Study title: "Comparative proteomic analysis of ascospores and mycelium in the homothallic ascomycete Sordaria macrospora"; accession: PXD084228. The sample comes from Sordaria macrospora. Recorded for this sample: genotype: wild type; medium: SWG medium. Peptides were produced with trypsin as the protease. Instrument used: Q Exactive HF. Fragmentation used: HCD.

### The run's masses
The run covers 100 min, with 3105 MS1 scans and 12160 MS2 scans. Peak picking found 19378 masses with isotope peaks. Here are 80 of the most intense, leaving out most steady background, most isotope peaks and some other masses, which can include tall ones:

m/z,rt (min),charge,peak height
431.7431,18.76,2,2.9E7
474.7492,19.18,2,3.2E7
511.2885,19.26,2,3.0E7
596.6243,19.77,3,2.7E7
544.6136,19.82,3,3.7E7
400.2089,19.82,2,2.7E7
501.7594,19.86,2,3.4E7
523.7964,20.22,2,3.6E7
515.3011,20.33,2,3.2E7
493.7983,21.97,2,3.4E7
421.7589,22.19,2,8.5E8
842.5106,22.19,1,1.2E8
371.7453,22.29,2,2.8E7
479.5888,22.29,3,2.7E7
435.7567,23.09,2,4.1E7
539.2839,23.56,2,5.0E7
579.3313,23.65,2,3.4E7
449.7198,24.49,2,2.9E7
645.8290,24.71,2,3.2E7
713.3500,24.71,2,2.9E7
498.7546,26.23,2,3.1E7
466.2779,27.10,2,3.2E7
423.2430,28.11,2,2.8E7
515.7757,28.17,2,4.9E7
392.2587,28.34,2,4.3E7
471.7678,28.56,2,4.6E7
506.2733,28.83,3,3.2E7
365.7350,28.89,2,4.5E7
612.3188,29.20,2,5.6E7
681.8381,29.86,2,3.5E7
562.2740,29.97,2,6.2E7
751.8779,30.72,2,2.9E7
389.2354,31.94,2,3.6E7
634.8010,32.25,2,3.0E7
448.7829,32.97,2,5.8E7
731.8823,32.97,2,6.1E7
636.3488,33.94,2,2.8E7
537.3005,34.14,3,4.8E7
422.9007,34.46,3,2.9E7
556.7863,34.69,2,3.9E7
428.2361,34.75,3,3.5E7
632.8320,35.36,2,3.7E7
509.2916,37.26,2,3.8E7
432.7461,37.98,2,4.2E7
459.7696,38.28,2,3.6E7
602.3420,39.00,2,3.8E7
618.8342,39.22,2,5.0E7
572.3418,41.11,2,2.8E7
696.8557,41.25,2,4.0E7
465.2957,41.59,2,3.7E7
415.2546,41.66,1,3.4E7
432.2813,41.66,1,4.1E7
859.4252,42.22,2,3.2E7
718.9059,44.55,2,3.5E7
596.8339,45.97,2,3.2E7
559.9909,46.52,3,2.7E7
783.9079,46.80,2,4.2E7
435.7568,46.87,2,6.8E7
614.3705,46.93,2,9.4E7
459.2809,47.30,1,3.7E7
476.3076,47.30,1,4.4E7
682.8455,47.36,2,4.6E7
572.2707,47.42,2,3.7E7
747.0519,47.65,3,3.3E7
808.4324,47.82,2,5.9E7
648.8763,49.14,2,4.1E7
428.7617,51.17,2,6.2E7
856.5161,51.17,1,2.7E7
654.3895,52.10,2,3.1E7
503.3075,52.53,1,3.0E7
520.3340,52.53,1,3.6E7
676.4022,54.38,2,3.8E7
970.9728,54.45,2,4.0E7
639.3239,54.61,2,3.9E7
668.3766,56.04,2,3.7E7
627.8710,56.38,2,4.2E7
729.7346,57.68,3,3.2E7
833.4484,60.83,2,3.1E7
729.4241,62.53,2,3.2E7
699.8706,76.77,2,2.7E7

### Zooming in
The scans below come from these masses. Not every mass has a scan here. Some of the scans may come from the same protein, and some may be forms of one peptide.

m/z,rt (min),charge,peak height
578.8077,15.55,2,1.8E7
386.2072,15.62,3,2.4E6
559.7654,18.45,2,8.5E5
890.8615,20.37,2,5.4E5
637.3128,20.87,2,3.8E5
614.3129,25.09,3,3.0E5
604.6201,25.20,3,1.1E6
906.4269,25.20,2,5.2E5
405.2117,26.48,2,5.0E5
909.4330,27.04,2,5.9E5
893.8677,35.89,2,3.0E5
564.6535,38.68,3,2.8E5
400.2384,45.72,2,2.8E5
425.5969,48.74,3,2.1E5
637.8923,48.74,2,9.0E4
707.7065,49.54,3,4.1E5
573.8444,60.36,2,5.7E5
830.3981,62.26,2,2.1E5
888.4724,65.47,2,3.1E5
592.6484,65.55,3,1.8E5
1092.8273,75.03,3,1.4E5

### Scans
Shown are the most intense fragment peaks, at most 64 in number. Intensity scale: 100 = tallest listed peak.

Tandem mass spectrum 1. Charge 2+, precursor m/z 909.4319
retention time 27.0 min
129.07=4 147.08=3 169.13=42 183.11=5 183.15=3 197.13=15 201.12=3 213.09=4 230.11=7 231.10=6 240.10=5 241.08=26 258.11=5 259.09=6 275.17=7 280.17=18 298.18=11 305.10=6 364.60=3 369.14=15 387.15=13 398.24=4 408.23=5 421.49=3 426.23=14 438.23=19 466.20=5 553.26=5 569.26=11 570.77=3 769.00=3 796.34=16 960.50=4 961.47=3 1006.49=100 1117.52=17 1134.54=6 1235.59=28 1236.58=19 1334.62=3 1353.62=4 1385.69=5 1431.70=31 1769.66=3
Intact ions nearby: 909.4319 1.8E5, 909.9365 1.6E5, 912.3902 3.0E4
Top candidate: EEQPVTQPIS(fo)QDYGAK
Confidence: 90%
Runners-up: none
Explained peaks: 129.07: internal GA; 169.13: internal PV-CO; 197.13: internal PV; 201.12: y2-NH3; 230.11: internal TQ; 231.10: a2; 240.10: internal EQ-H2O; 241.08: b2-H2O; 258.11: internal EQ; 259.09: b2; 275.17: y3; 280.17: internal PVT-H2O; 298.18: internal PVT; 369.14: b3-H2O; 387.15: b3; 426.23: internal QPVT; 438.23: y4; 466.20: b4-H2O; 553.26: y5; 569.26: internal PIS(fo)QD; 796.34: y7; 1006.49: y9; 1117.52: y10-NH3; 1134.54: y10; 1235.59: y11; 1431.70: y13

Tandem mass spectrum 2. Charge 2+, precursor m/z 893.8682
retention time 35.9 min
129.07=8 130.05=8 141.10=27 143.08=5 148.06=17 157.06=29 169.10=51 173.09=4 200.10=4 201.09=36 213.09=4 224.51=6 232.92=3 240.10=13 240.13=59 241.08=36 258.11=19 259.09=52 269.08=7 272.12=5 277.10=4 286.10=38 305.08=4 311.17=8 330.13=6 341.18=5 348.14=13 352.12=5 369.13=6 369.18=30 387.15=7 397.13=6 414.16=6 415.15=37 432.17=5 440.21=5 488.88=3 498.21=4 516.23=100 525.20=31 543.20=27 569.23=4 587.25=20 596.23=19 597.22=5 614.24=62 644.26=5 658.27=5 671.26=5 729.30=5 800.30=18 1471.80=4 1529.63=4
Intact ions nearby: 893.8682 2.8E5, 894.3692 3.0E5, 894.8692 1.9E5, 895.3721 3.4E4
Top candidate: (fo)-QEEQAGEEEAAAPAAEE
Confidence: 90%
Runners-up: none
Explained peaks: 129.07: a1; 130.05: y1-H2O; 141.10: internal AP-CO; 143.08: internal AA; 148.06: y1; 157.06: b1; 169.10: internal AP; 173.09: internal EA-CO; 200.10: internal QA; 201.09: internal EA; 240.13: internal AAP; 258.11: a2; 259.09: y2-H2O; 269.08: b2-NH3; 272.12: internal EAA; 277.10: y2; 286.10: b2; 311.17: internal AAAP; 330.13: y3-H2O; 348.14: y3; 387.15: a3; 397.13: b3-H2O; 415.15: b3; 498.21: y5-H2O; 516.23: y5; 525.20: b4-H2O; 543.20: b4; 596.23: b5-H2O; 597.22: b5-NH3; 614.24: b5; 671.26: b6; 800.30: b7

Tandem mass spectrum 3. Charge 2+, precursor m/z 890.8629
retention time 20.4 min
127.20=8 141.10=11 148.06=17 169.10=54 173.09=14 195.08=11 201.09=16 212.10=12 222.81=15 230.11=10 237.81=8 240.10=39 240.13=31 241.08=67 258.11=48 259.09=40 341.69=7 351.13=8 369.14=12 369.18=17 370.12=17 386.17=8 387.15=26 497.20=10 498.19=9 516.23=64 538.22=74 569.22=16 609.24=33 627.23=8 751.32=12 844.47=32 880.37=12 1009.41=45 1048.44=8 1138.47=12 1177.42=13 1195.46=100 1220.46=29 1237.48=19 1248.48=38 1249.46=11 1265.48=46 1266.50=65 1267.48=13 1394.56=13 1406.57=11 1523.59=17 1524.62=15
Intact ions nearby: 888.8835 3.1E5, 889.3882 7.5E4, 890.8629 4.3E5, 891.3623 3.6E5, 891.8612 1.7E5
Top candidate: QEEQAGEEEAAAPAAEE + a sodium ion in place of a proton (+21.982 Da) (site open)
Confidence: 90%
Runners-up: none
Explained peaks: 141.10: internal AP-CO; 148.06: y1; 169.10: internal AP; 173.09: internal EA-CO; 201.09: internal EA; 230.11: a2; 240.10: b2-H2O; 240.13: internal AAP; 241.08: b2-NH3; 258.11: b2; 259.09: internal EE; 369.14: b3-H2O; 370.12: y3; 387.15: b3; 497.20: b4-H2O; 498.19: b4-NH3; 538.22: y5; 569.22: b5-NH3; 609.24: y6; 751.32: y8; 880.37: y9; 1009.41: y10; 1138.47: y11; 1195.46: y12; 1248.48: y13-H2O; 1266.50: y13; 1394.56: y14; 1523.59: y15

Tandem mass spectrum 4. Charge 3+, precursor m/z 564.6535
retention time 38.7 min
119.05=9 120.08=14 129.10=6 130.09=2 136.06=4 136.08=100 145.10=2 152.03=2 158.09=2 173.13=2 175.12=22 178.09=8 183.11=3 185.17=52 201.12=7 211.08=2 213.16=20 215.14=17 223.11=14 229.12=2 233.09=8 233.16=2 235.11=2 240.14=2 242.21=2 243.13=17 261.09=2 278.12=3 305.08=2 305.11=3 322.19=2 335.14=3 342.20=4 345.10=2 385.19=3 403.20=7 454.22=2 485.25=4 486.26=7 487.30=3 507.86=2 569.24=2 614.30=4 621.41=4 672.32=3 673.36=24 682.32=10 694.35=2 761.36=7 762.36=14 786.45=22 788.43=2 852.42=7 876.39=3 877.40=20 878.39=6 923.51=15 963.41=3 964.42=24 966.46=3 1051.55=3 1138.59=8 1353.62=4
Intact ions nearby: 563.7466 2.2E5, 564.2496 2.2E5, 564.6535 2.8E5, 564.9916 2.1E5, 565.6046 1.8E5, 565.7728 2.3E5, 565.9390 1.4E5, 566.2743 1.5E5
Top candidate: LVLEVSQHLGENVVR
Confidence: 99%
Runners-up: none
Explained peaks: 158.09: y1-NH3; 175.12: y1; 185.17: a2; 213.16: b2; 342.20: internal VLE; 487.30: y4; 673.36: y6; 786.45: y7; 923.51: y8; 1138.59: y10

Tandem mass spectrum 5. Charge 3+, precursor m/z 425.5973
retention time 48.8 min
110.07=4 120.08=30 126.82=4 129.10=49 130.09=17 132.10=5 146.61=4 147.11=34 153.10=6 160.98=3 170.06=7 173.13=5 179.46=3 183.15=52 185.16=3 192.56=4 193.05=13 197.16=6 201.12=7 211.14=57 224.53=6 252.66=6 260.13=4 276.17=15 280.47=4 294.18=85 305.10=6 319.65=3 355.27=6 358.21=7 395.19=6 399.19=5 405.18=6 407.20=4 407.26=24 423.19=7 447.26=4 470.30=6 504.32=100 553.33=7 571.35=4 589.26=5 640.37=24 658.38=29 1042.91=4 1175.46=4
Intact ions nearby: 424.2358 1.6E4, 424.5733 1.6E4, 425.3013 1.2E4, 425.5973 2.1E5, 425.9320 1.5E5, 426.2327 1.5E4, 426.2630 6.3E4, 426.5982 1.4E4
Top candidate: KLLDTSIPLFK
Confidence: 99%
Runners-up: none
Explained peaks: 120.08: imm F; 129.10: y1-H2O; 130.09: y1-NH3; 147.11: y1; 173.13: internal SI-CO; 183.15: internal IP-CO; 201.12: internal SI; 211.14: internal IP; 252.66: y4++; 276.17: y2-H2O; 294.18: y2; 355.27: b3; 358.21: internal PLF; 407.26: y3; 470.30: b4; 504.32: y4; 553.33: b5-H2O; 571.35: b5; 640.37: b6-H2O; 658.38: b6

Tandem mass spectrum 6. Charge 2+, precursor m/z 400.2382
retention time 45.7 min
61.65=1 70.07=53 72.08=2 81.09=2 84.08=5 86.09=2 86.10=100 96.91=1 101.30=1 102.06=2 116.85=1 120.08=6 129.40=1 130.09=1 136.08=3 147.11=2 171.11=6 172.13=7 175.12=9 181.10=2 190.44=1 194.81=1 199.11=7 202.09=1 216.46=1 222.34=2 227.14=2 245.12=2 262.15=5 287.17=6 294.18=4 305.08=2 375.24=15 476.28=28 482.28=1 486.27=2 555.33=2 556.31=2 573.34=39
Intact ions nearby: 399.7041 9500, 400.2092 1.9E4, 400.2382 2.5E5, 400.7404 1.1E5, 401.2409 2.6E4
Top candidate: (ac)-ALPTLSR
Confidence: 98%
Runners-up: none
Explained peaks: 70.07: imm P; 86.10: imm L/I; 171.11: internal PT-CO; 175.12: y1; 181.10: internal PT-H2O; 199.11: internal PT; 227.14: b2; 245.12: y2-NH3; 262.15: y2; 287.17: y5++; 375.24: y3; 476.28: y4; 555.33: y5-H2O; 556.31: y5-NH3; 573.34: y5

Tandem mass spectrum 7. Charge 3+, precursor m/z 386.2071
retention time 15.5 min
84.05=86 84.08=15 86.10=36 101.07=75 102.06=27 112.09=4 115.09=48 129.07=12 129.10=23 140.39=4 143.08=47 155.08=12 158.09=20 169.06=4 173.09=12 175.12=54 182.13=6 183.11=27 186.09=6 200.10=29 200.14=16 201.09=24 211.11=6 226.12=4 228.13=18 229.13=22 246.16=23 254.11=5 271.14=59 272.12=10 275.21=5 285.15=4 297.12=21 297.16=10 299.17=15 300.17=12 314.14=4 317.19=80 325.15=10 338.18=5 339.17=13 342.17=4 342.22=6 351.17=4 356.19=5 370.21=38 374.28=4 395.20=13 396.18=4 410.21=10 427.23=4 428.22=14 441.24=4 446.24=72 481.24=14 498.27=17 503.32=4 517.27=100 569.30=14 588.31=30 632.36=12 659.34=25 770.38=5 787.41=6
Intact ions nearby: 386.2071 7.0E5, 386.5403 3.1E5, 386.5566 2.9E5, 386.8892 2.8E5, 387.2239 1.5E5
Top candidate: AAQVQAAAEAAR
Confidence: 99%
Runners-up: none
Explained peaks: 84.05: imm E-H2O; 101.07: imm Q; 102.06: imm E; 112.09: imm R-NH3; 115.09: a2; 143.08: b2; 158.09: y1-NH3; 173.09: internal AE-CO; 175.12: y1; 200.10: internal AQ; 200.14: internal QV-CO; 201.09: internal AE; 228.13: internal QV; 229.13: y2-NH3; 246.16: y2; 254.11: b3-NH3; 271.14: b3; 299.17: internal AQV; 300.17: y3-NH3; 317.19: y3; 342.17: internal QAAA; 342.22: a4; 356.19: internal QVQ; 370.21: b4; 427.23: internal AQVQ; 428.22: y4-H2O; 446.24: y4; 481.24: b5-NH3; 498.27: b5; 517.27: y5; 569.30: b6; 588.31: y6; 659.34: y7; 770.38: y8-NH3; 787.41: y8

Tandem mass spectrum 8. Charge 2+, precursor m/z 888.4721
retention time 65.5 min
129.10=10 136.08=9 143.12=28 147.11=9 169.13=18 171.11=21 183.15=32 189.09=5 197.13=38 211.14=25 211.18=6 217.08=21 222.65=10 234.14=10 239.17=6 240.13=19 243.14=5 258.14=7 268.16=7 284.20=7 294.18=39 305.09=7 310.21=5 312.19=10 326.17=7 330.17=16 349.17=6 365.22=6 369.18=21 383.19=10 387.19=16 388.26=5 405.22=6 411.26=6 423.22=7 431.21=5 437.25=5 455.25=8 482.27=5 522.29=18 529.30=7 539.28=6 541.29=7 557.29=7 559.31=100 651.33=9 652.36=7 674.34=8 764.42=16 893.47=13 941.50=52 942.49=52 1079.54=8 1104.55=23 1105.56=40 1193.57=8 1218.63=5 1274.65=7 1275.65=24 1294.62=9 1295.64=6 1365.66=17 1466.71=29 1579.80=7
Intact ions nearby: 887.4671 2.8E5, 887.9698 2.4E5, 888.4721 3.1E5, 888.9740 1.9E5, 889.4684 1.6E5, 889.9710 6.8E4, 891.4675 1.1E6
Top candidate: VPLTATNWEIEVEFK
Confidence: 90%
Runners-up: none
Explained peaks: 129.10: y1-H2O; 147.11: y1; 169.13: a2; 197.13: b2; 294.18: y2; 310.21: b3; 312.19: internal PLT; 405.22: y3-H2O; 411.26: b4; 423.22: y3; 522.29: y4; 651.33: y5; 674.34: y11-H2O++; 764.42: y6; 893.47: y7; 1079.54: y8; 1193.57: y9; 1294.62: y10; 1365.66: y11; 1466.71: y12; 1579.80: y13

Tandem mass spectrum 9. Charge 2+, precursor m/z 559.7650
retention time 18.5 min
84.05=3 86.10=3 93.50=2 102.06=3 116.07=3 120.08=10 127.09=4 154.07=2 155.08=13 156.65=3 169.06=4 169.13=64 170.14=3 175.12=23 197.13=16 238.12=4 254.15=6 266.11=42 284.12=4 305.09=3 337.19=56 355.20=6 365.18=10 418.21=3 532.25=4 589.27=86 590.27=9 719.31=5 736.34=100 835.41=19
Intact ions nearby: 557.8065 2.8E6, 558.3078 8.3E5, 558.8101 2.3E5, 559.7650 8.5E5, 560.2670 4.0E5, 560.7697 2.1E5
Top candidate: EGPVFGNQDR
Confidence: 99%
Runners-up: none
Explained peaks: 84.05: imm E-H2O; 102.06: a1; 120.08: imm F; 127.09: internal GP-CO; 155.08: internal GP; 169.06: b2-H2O; 169.13: internal PV-CO; 170.14: internal PV-CO isotope; 175.12: y1; 197.13: internal PV; 254.15: internal GPV; 266.11: b3-H2O; 284.12: b3; 365.18: b4-H2O; 418.21: y3; 532.25: y4; 589.27: y5; 719.31: y6-NH3; 736.34: y6; 835.41: y7

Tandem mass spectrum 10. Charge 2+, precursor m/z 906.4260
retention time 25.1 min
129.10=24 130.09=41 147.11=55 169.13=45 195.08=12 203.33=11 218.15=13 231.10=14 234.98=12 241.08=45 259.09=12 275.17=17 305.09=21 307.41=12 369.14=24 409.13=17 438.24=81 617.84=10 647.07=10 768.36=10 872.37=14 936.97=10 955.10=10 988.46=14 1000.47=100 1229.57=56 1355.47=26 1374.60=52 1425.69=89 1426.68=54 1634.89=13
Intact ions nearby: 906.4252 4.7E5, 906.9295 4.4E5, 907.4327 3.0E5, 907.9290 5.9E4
Relative to scan 1, the neutral mass is about 6.01 Da lighter. The peaks in common include that scan's b2, y3 and y4. Moved by the same mass: scan 1's y9 to 1000.47, y11 to 1229.57, y13 to 1425.69.
Top candidate: EEQPVTQPISQDYGAK with a sodium ion in place of a proton (+21.982 Da) (unlocalised)
Confidence: 90%
Runners-up: none
Explained peaks: 129.10: y1-H2O; 130.09: y1-NH3; 147.11: y1; 218.15: y2; 231.10: a2; 241.08: b2-H2O; 259.09: b2; 275.17: y3; 369.14: b3-H2O; 438.24: y4; 1000.47: y9; 1229.57: y11; 1374.60: b12; 1425.69: y13

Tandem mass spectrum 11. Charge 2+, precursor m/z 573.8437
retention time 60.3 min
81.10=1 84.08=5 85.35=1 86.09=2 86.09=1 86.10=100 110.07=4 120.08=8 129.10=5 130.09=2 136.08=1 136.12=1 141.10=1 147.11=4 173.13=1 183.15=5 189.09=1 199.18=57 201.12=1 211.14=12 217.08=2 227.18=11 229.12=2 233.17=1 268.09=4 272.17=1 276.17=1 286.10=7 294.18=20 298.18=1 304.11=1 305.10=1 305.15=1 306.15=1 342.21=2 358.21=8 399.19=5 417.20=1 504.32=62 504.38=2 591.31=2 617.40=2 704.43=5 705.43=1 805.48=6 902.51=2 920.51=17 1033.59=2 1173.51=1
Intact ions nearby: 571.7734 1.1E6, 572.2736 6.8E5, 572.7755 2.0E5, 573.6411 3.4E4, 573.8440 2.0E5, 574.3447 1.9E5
Against scan 5, the neutral mass is about 128.10 Da lighter. The peaks in common include scan 5's y1, y2 and y4. Moved by the same mass: that scan's b3 to 227.18 (b2 here), b4 to 342.21 (b3 here).
Top candidate: LLDTSIPLFK
Confidence: 99%
Runners-up: none
Explained peaks: 84.08: imm K-NH3; 86.10: imm L/I; 120.08: imm F; 129.10: y1-H2O; 130.09: y1-NH3; 147.11: y1; 173.13: internal SI-CO; 183.15: internal IP-CO; 189.09: internal TS; 199.18: a2; 201.12: internal SI; 211.14: internal IP; 217.08: internal DT; 227.18: b2; 229.12: internal LD; 276.17: y2-H2O; 286.10: internal DTS-H2O; 294.18: y2; 298.18: internal SIP; 304.11: internal DTS; 342.21: b3; 358.21: internal PLF; 417.20: internal LDTS; 504.32: y4; 617.40: y5; 704.43: y6; 805.48: y7; 902.51: y8-H2O; 920.51: y8; 1033.59: y9

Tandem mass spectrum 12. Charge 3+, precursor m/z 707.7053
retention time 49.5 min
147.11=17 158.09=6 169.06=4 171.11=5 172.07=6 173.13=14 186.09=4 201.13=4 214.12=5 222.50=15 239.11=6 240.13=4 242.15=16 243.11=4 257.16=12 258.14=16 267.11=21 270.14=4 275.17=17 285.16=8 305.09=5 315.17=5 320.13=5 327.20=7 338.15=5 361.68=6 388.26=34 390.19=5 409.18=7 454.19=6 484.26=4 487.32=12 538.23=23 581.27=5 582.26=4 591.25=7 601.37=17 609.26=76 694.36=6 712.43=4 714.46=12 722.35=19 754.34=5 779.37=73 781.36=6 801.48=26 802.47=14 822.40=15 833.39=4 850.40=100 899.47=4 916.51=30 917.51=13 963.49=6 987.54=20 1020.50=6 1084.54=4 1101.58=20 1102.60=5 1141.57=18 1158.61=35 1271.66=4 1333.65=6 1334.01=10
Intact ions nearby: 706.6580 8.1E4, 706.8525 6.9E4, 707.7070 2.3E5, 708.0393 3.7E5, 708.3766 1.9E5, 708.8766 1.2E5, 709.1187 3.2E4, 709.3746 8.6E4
Top candidate: HEAAEALGALGNADSLNVLQK
Confidence: 99%
Runners-up: none
Explained peaks: 147.11: y1; 158.09: internal NA-CO; 171.11: internal LG; 172.07: internal GN; 173.13: internal SL-CO; 186.09: internal NA; 201.13: internal SL; 214.12: internal NV; 239.11: a2; 242.15: internal LQ; 243.11: internal GNA; 257.16: y2-H2O; 258.14: y2-NH3; 267.11: b2; 275.17: y2; 285.16: internal LGN; 315.17: internal SLN; 320.13: b3-H2O; 327.20: internal LNV; 338.15: b3; 361.68: b7++; 388.26: y3; 390.19: b8++; 409.18: b4; 487.32: y4; 538.23: b5; 591.25: b6-H2O; 601.37: y5; 609.26: b6; 694.36: a7; 714.46: y6; 722.35: b7; 779.37: b8; 801.48: y7; 822.40: a9; 850.40: b9; 899.47: y8-NH3; 916.51: y8; 963.49: b10; 987.54: y9; 1020.50: b11; 1084.54: y10-NH3; 1101.58: y10; 1141.57: y11-NH3; 1158.61: y11

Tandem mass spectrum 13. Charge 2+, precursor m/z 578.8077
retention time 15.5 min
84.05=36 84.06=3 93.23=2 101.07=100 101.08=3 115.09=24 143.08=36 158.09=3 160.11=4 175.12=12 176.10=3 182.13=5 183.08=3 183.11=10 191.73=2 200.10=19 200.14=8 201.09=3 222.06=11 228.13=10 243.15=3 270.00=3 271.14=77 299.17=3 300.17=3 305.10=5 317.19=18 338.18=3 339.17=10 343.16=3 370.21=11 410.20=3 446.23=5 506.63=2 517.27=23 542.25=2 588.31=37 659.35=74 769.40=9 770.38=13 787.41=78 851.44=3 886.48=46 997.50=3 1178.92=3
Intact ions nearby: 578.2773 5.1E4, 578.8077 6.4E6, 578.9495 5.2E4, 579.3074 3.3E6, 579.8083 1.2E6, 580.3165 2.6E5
Same neutral mass as scan 7, at another charge and at about the same time. Shared peaks include scan 7's b4, y1, y3, y4, y5, y6, y7 and y8.
Top candidate: AAQVQAAAEAAR
Confidence: 99%
Runners-up: none
Explained peaks: 84.05: imm E-H2O; 101.07: imm Q; 115.09: a2; 143.08: b2; 158.09: y1-NH3; 175.12: y1; 183.08: internal AE-H2O; 200.10: internal AQ; 200.14: internal QV-CO; 201.09: internal AE; 228.13: internal QV; 243.15: a3; 271.14: b3; 299.17: internal AQV; 300.17: y3-NH3; 317.19: y3; 343.16: internal AAAE; 370.21: b4; 446.23: y4; 517.27: y5; 588.31: y6; 659.35: y7; 769.40: y8-H2O; 770.38: y8-NH3; 787.41: y8; 886.48: y9; 997.50: y10-NH3

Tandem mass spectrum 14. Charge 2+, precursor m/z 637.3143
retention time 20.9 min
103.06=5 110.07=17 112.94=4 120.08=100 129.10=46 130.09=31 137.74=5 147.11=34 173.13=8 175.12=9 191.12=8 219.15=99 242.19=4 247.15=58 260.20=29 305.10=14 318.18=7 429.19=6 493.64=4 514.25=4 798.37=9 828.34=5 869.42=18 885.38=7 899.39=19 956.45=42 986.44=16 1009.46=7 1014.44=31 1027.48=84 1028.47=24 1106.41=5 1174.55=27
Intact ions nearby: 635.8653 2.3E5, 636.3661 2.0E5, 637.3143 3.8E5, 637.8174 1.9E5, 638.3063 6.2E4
Top candidate: VFAGVEFDYAR
Confidence: 98%
Runners-up: none
Explained peaks: 120.08: imm F; 175.12: y1; 219.15: a2; 247.15: b2; 318.18: b3; 514.25: y9++; 956.45: y8; 1027.48: y9; 1028.47: b9; 1174.55: y10

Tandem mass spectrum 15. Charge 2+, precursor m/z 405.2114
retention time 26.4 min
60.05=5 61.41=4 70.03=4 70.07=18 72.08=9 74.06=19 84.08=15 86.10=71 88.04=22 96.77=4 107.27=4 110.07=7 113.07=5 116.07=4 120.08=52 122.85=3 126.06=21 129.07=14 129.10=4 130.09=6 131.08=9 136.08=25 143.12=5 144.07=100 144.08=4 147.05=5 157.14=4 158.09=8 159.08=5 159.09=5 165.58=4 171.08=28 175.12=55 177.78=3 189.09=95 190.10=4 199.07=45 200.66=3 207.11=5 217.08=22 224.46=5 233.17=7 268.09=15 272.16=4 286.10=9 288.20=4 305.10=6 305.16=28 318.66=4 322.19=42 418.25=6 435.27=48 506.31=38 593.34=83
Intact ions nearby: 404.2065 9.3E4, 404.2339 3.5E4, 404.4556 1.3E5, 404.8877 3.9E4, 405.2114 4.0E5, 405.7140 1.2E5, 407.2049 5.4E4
Top candidate: DTSALFR
Confidence: 99%
Runners-up: none
Explained peaks: 60.05: imm S; 74.06: imm T; 86.10: imm L/I; 88.04: a1; 120.08: imm F; 131.08: internal SA-CO; 158.09: y1-NH3; 159.08: internal SA; 175.12: y1; 189.09: a2; 199.07: b2-H2O; 217.08: b2; 272.16: internal SAL; 286.10: b3-H2O; 305.16: y2-NH3; 322.19: y2; 418.25: y3-NH3; 435.27: y3; 506.31: y4; 593.34: y5

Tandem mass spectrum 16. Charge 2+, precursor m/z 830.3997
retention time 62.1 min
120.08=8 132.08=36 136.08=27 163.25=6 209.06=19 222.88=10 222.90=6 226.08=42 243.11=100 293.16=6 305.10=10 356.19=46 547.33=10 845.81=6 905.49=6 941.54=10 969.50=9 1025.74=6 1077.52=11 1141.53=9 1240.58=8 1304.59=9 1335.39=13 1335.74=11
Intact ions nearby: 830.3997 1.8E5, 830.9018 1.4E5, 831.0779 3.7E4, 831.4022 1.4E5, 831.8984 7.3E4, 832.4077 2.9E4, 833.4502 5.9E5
Top candidate: NQLYGDGFAM(ox)WLTK
Confidence: 90%
Runners-up: none
Explained peaks: 120.08: imm F; 136.08: imm Y; 226.08: b2-NH3; 243.11: b2; 356.19: b3; 547.33: y4; 905.49: y8-CH4SO; 969.50: y8; 1141.53: y10; 1304.59: y11

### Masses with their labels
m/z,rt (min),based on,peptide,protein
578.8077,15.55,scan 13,AAQVQAAAEAAR,40S ribosomal protein S3 (A0A8S8ZF38)
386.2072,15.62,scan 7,AAQVQAAAEAAR,40S ribosomal protein S3 (A0A8S8ZF38)
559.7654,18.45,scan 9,EGPVFGNQDR,L-type lectin-like domain-containing protein (A0A8S8ZP51)
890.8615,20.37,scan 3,"QEEQAGEEEAAAPAAEE and a sodium ion in place of a proton (+21.982 Da), position not fixed by the fragments",40S ribosomal protein S3 (A0A8S8ZF38)
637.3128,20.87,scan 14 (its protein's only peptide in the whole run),VFAGVEFDYAR,Histone acetyltransferase type B catalytic subunit (A0A8S9A613) (rests on one peptide)
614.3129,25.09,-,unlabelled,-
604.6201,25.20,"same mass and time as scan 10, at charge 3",EEQPVTQPISQDYGAK + a sodium ion in place of a proton (+21.982 Da) (site open),40S ribosomal protein S3 (A0A8S8ZF38)
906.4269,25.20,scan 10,"EEQPVTQPISQDYGAK and a sodium ion in place of a proton (+21.982 Da), position not fixed by the fragments",40S ribosomal protein S3 (A0A8S8ZF38)
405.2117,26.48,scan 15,DTSALFR,LIA1
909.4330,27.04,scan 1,EEQPVTQPIS(fo)QDYGAK,40S ribosomal protein S3 (A0A8S8ZF38)
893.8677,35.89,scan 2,(fo)-QEEQAGEEEAAAPAAEE,40S ribosomal protein S3 (A0A8S8ZF38)
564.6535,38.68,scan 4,LVLEVSQHLGENVVR,ATP synthase subunit beta (A0A8S8ZKG8)
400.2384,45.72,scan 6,(ac)-ALPTLSR,Tyrosine specific protein phosphatases domain-containing protein (A0A8S9A808)
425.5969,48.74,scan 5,KLLDTSIPLFK,LIA1
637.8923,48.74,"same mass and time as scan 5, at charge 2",KLLDTSIPLFK,LIA1
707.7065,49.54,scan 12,HEAAEALGALGNADSLNVLQK,LIA1
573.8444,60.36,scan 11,LLDTSIPLFK,LIA1
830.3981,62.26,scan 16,NQLYGDGFAM(ox)WLTK,L-type lectin-like domain-containing protein (A0A8S8ZP51)
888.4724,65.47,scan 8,VPLTATNWEIEVEFK,L-type lectin-like domain-containing protein (A0A8S8ZP51)
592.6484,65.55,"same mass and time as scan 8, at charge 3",VPLTATNWEIEVEFK,L-type lectin-like domain-containing protein (A0A8S8ZP51)
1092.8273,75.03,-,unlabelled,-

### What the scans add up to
- Scans 1, 2, 3, 7, 10 and 13: 3 peptides of 40S ribosomal protein S3 (SMACR_01921, A0A8S8ZF38). These scans cover residues 218-262 of its 262 residues.
- Scans 5, 11, 12 and 15: 4 peptides of Deoxyhypusine hydroxylase (LIA1, A0A8S9A426). These scans cover residues 95-115, 179-189 and 222-228 of its 324 residues.
- Scans 8, 9 and 16: 3 peptides of L-type lectin-like domain-containing protein (SMACR_07079, A0A8S8ZP51). These scans cover residues 85-99, 104-117 and 122-131 of its 318 residues.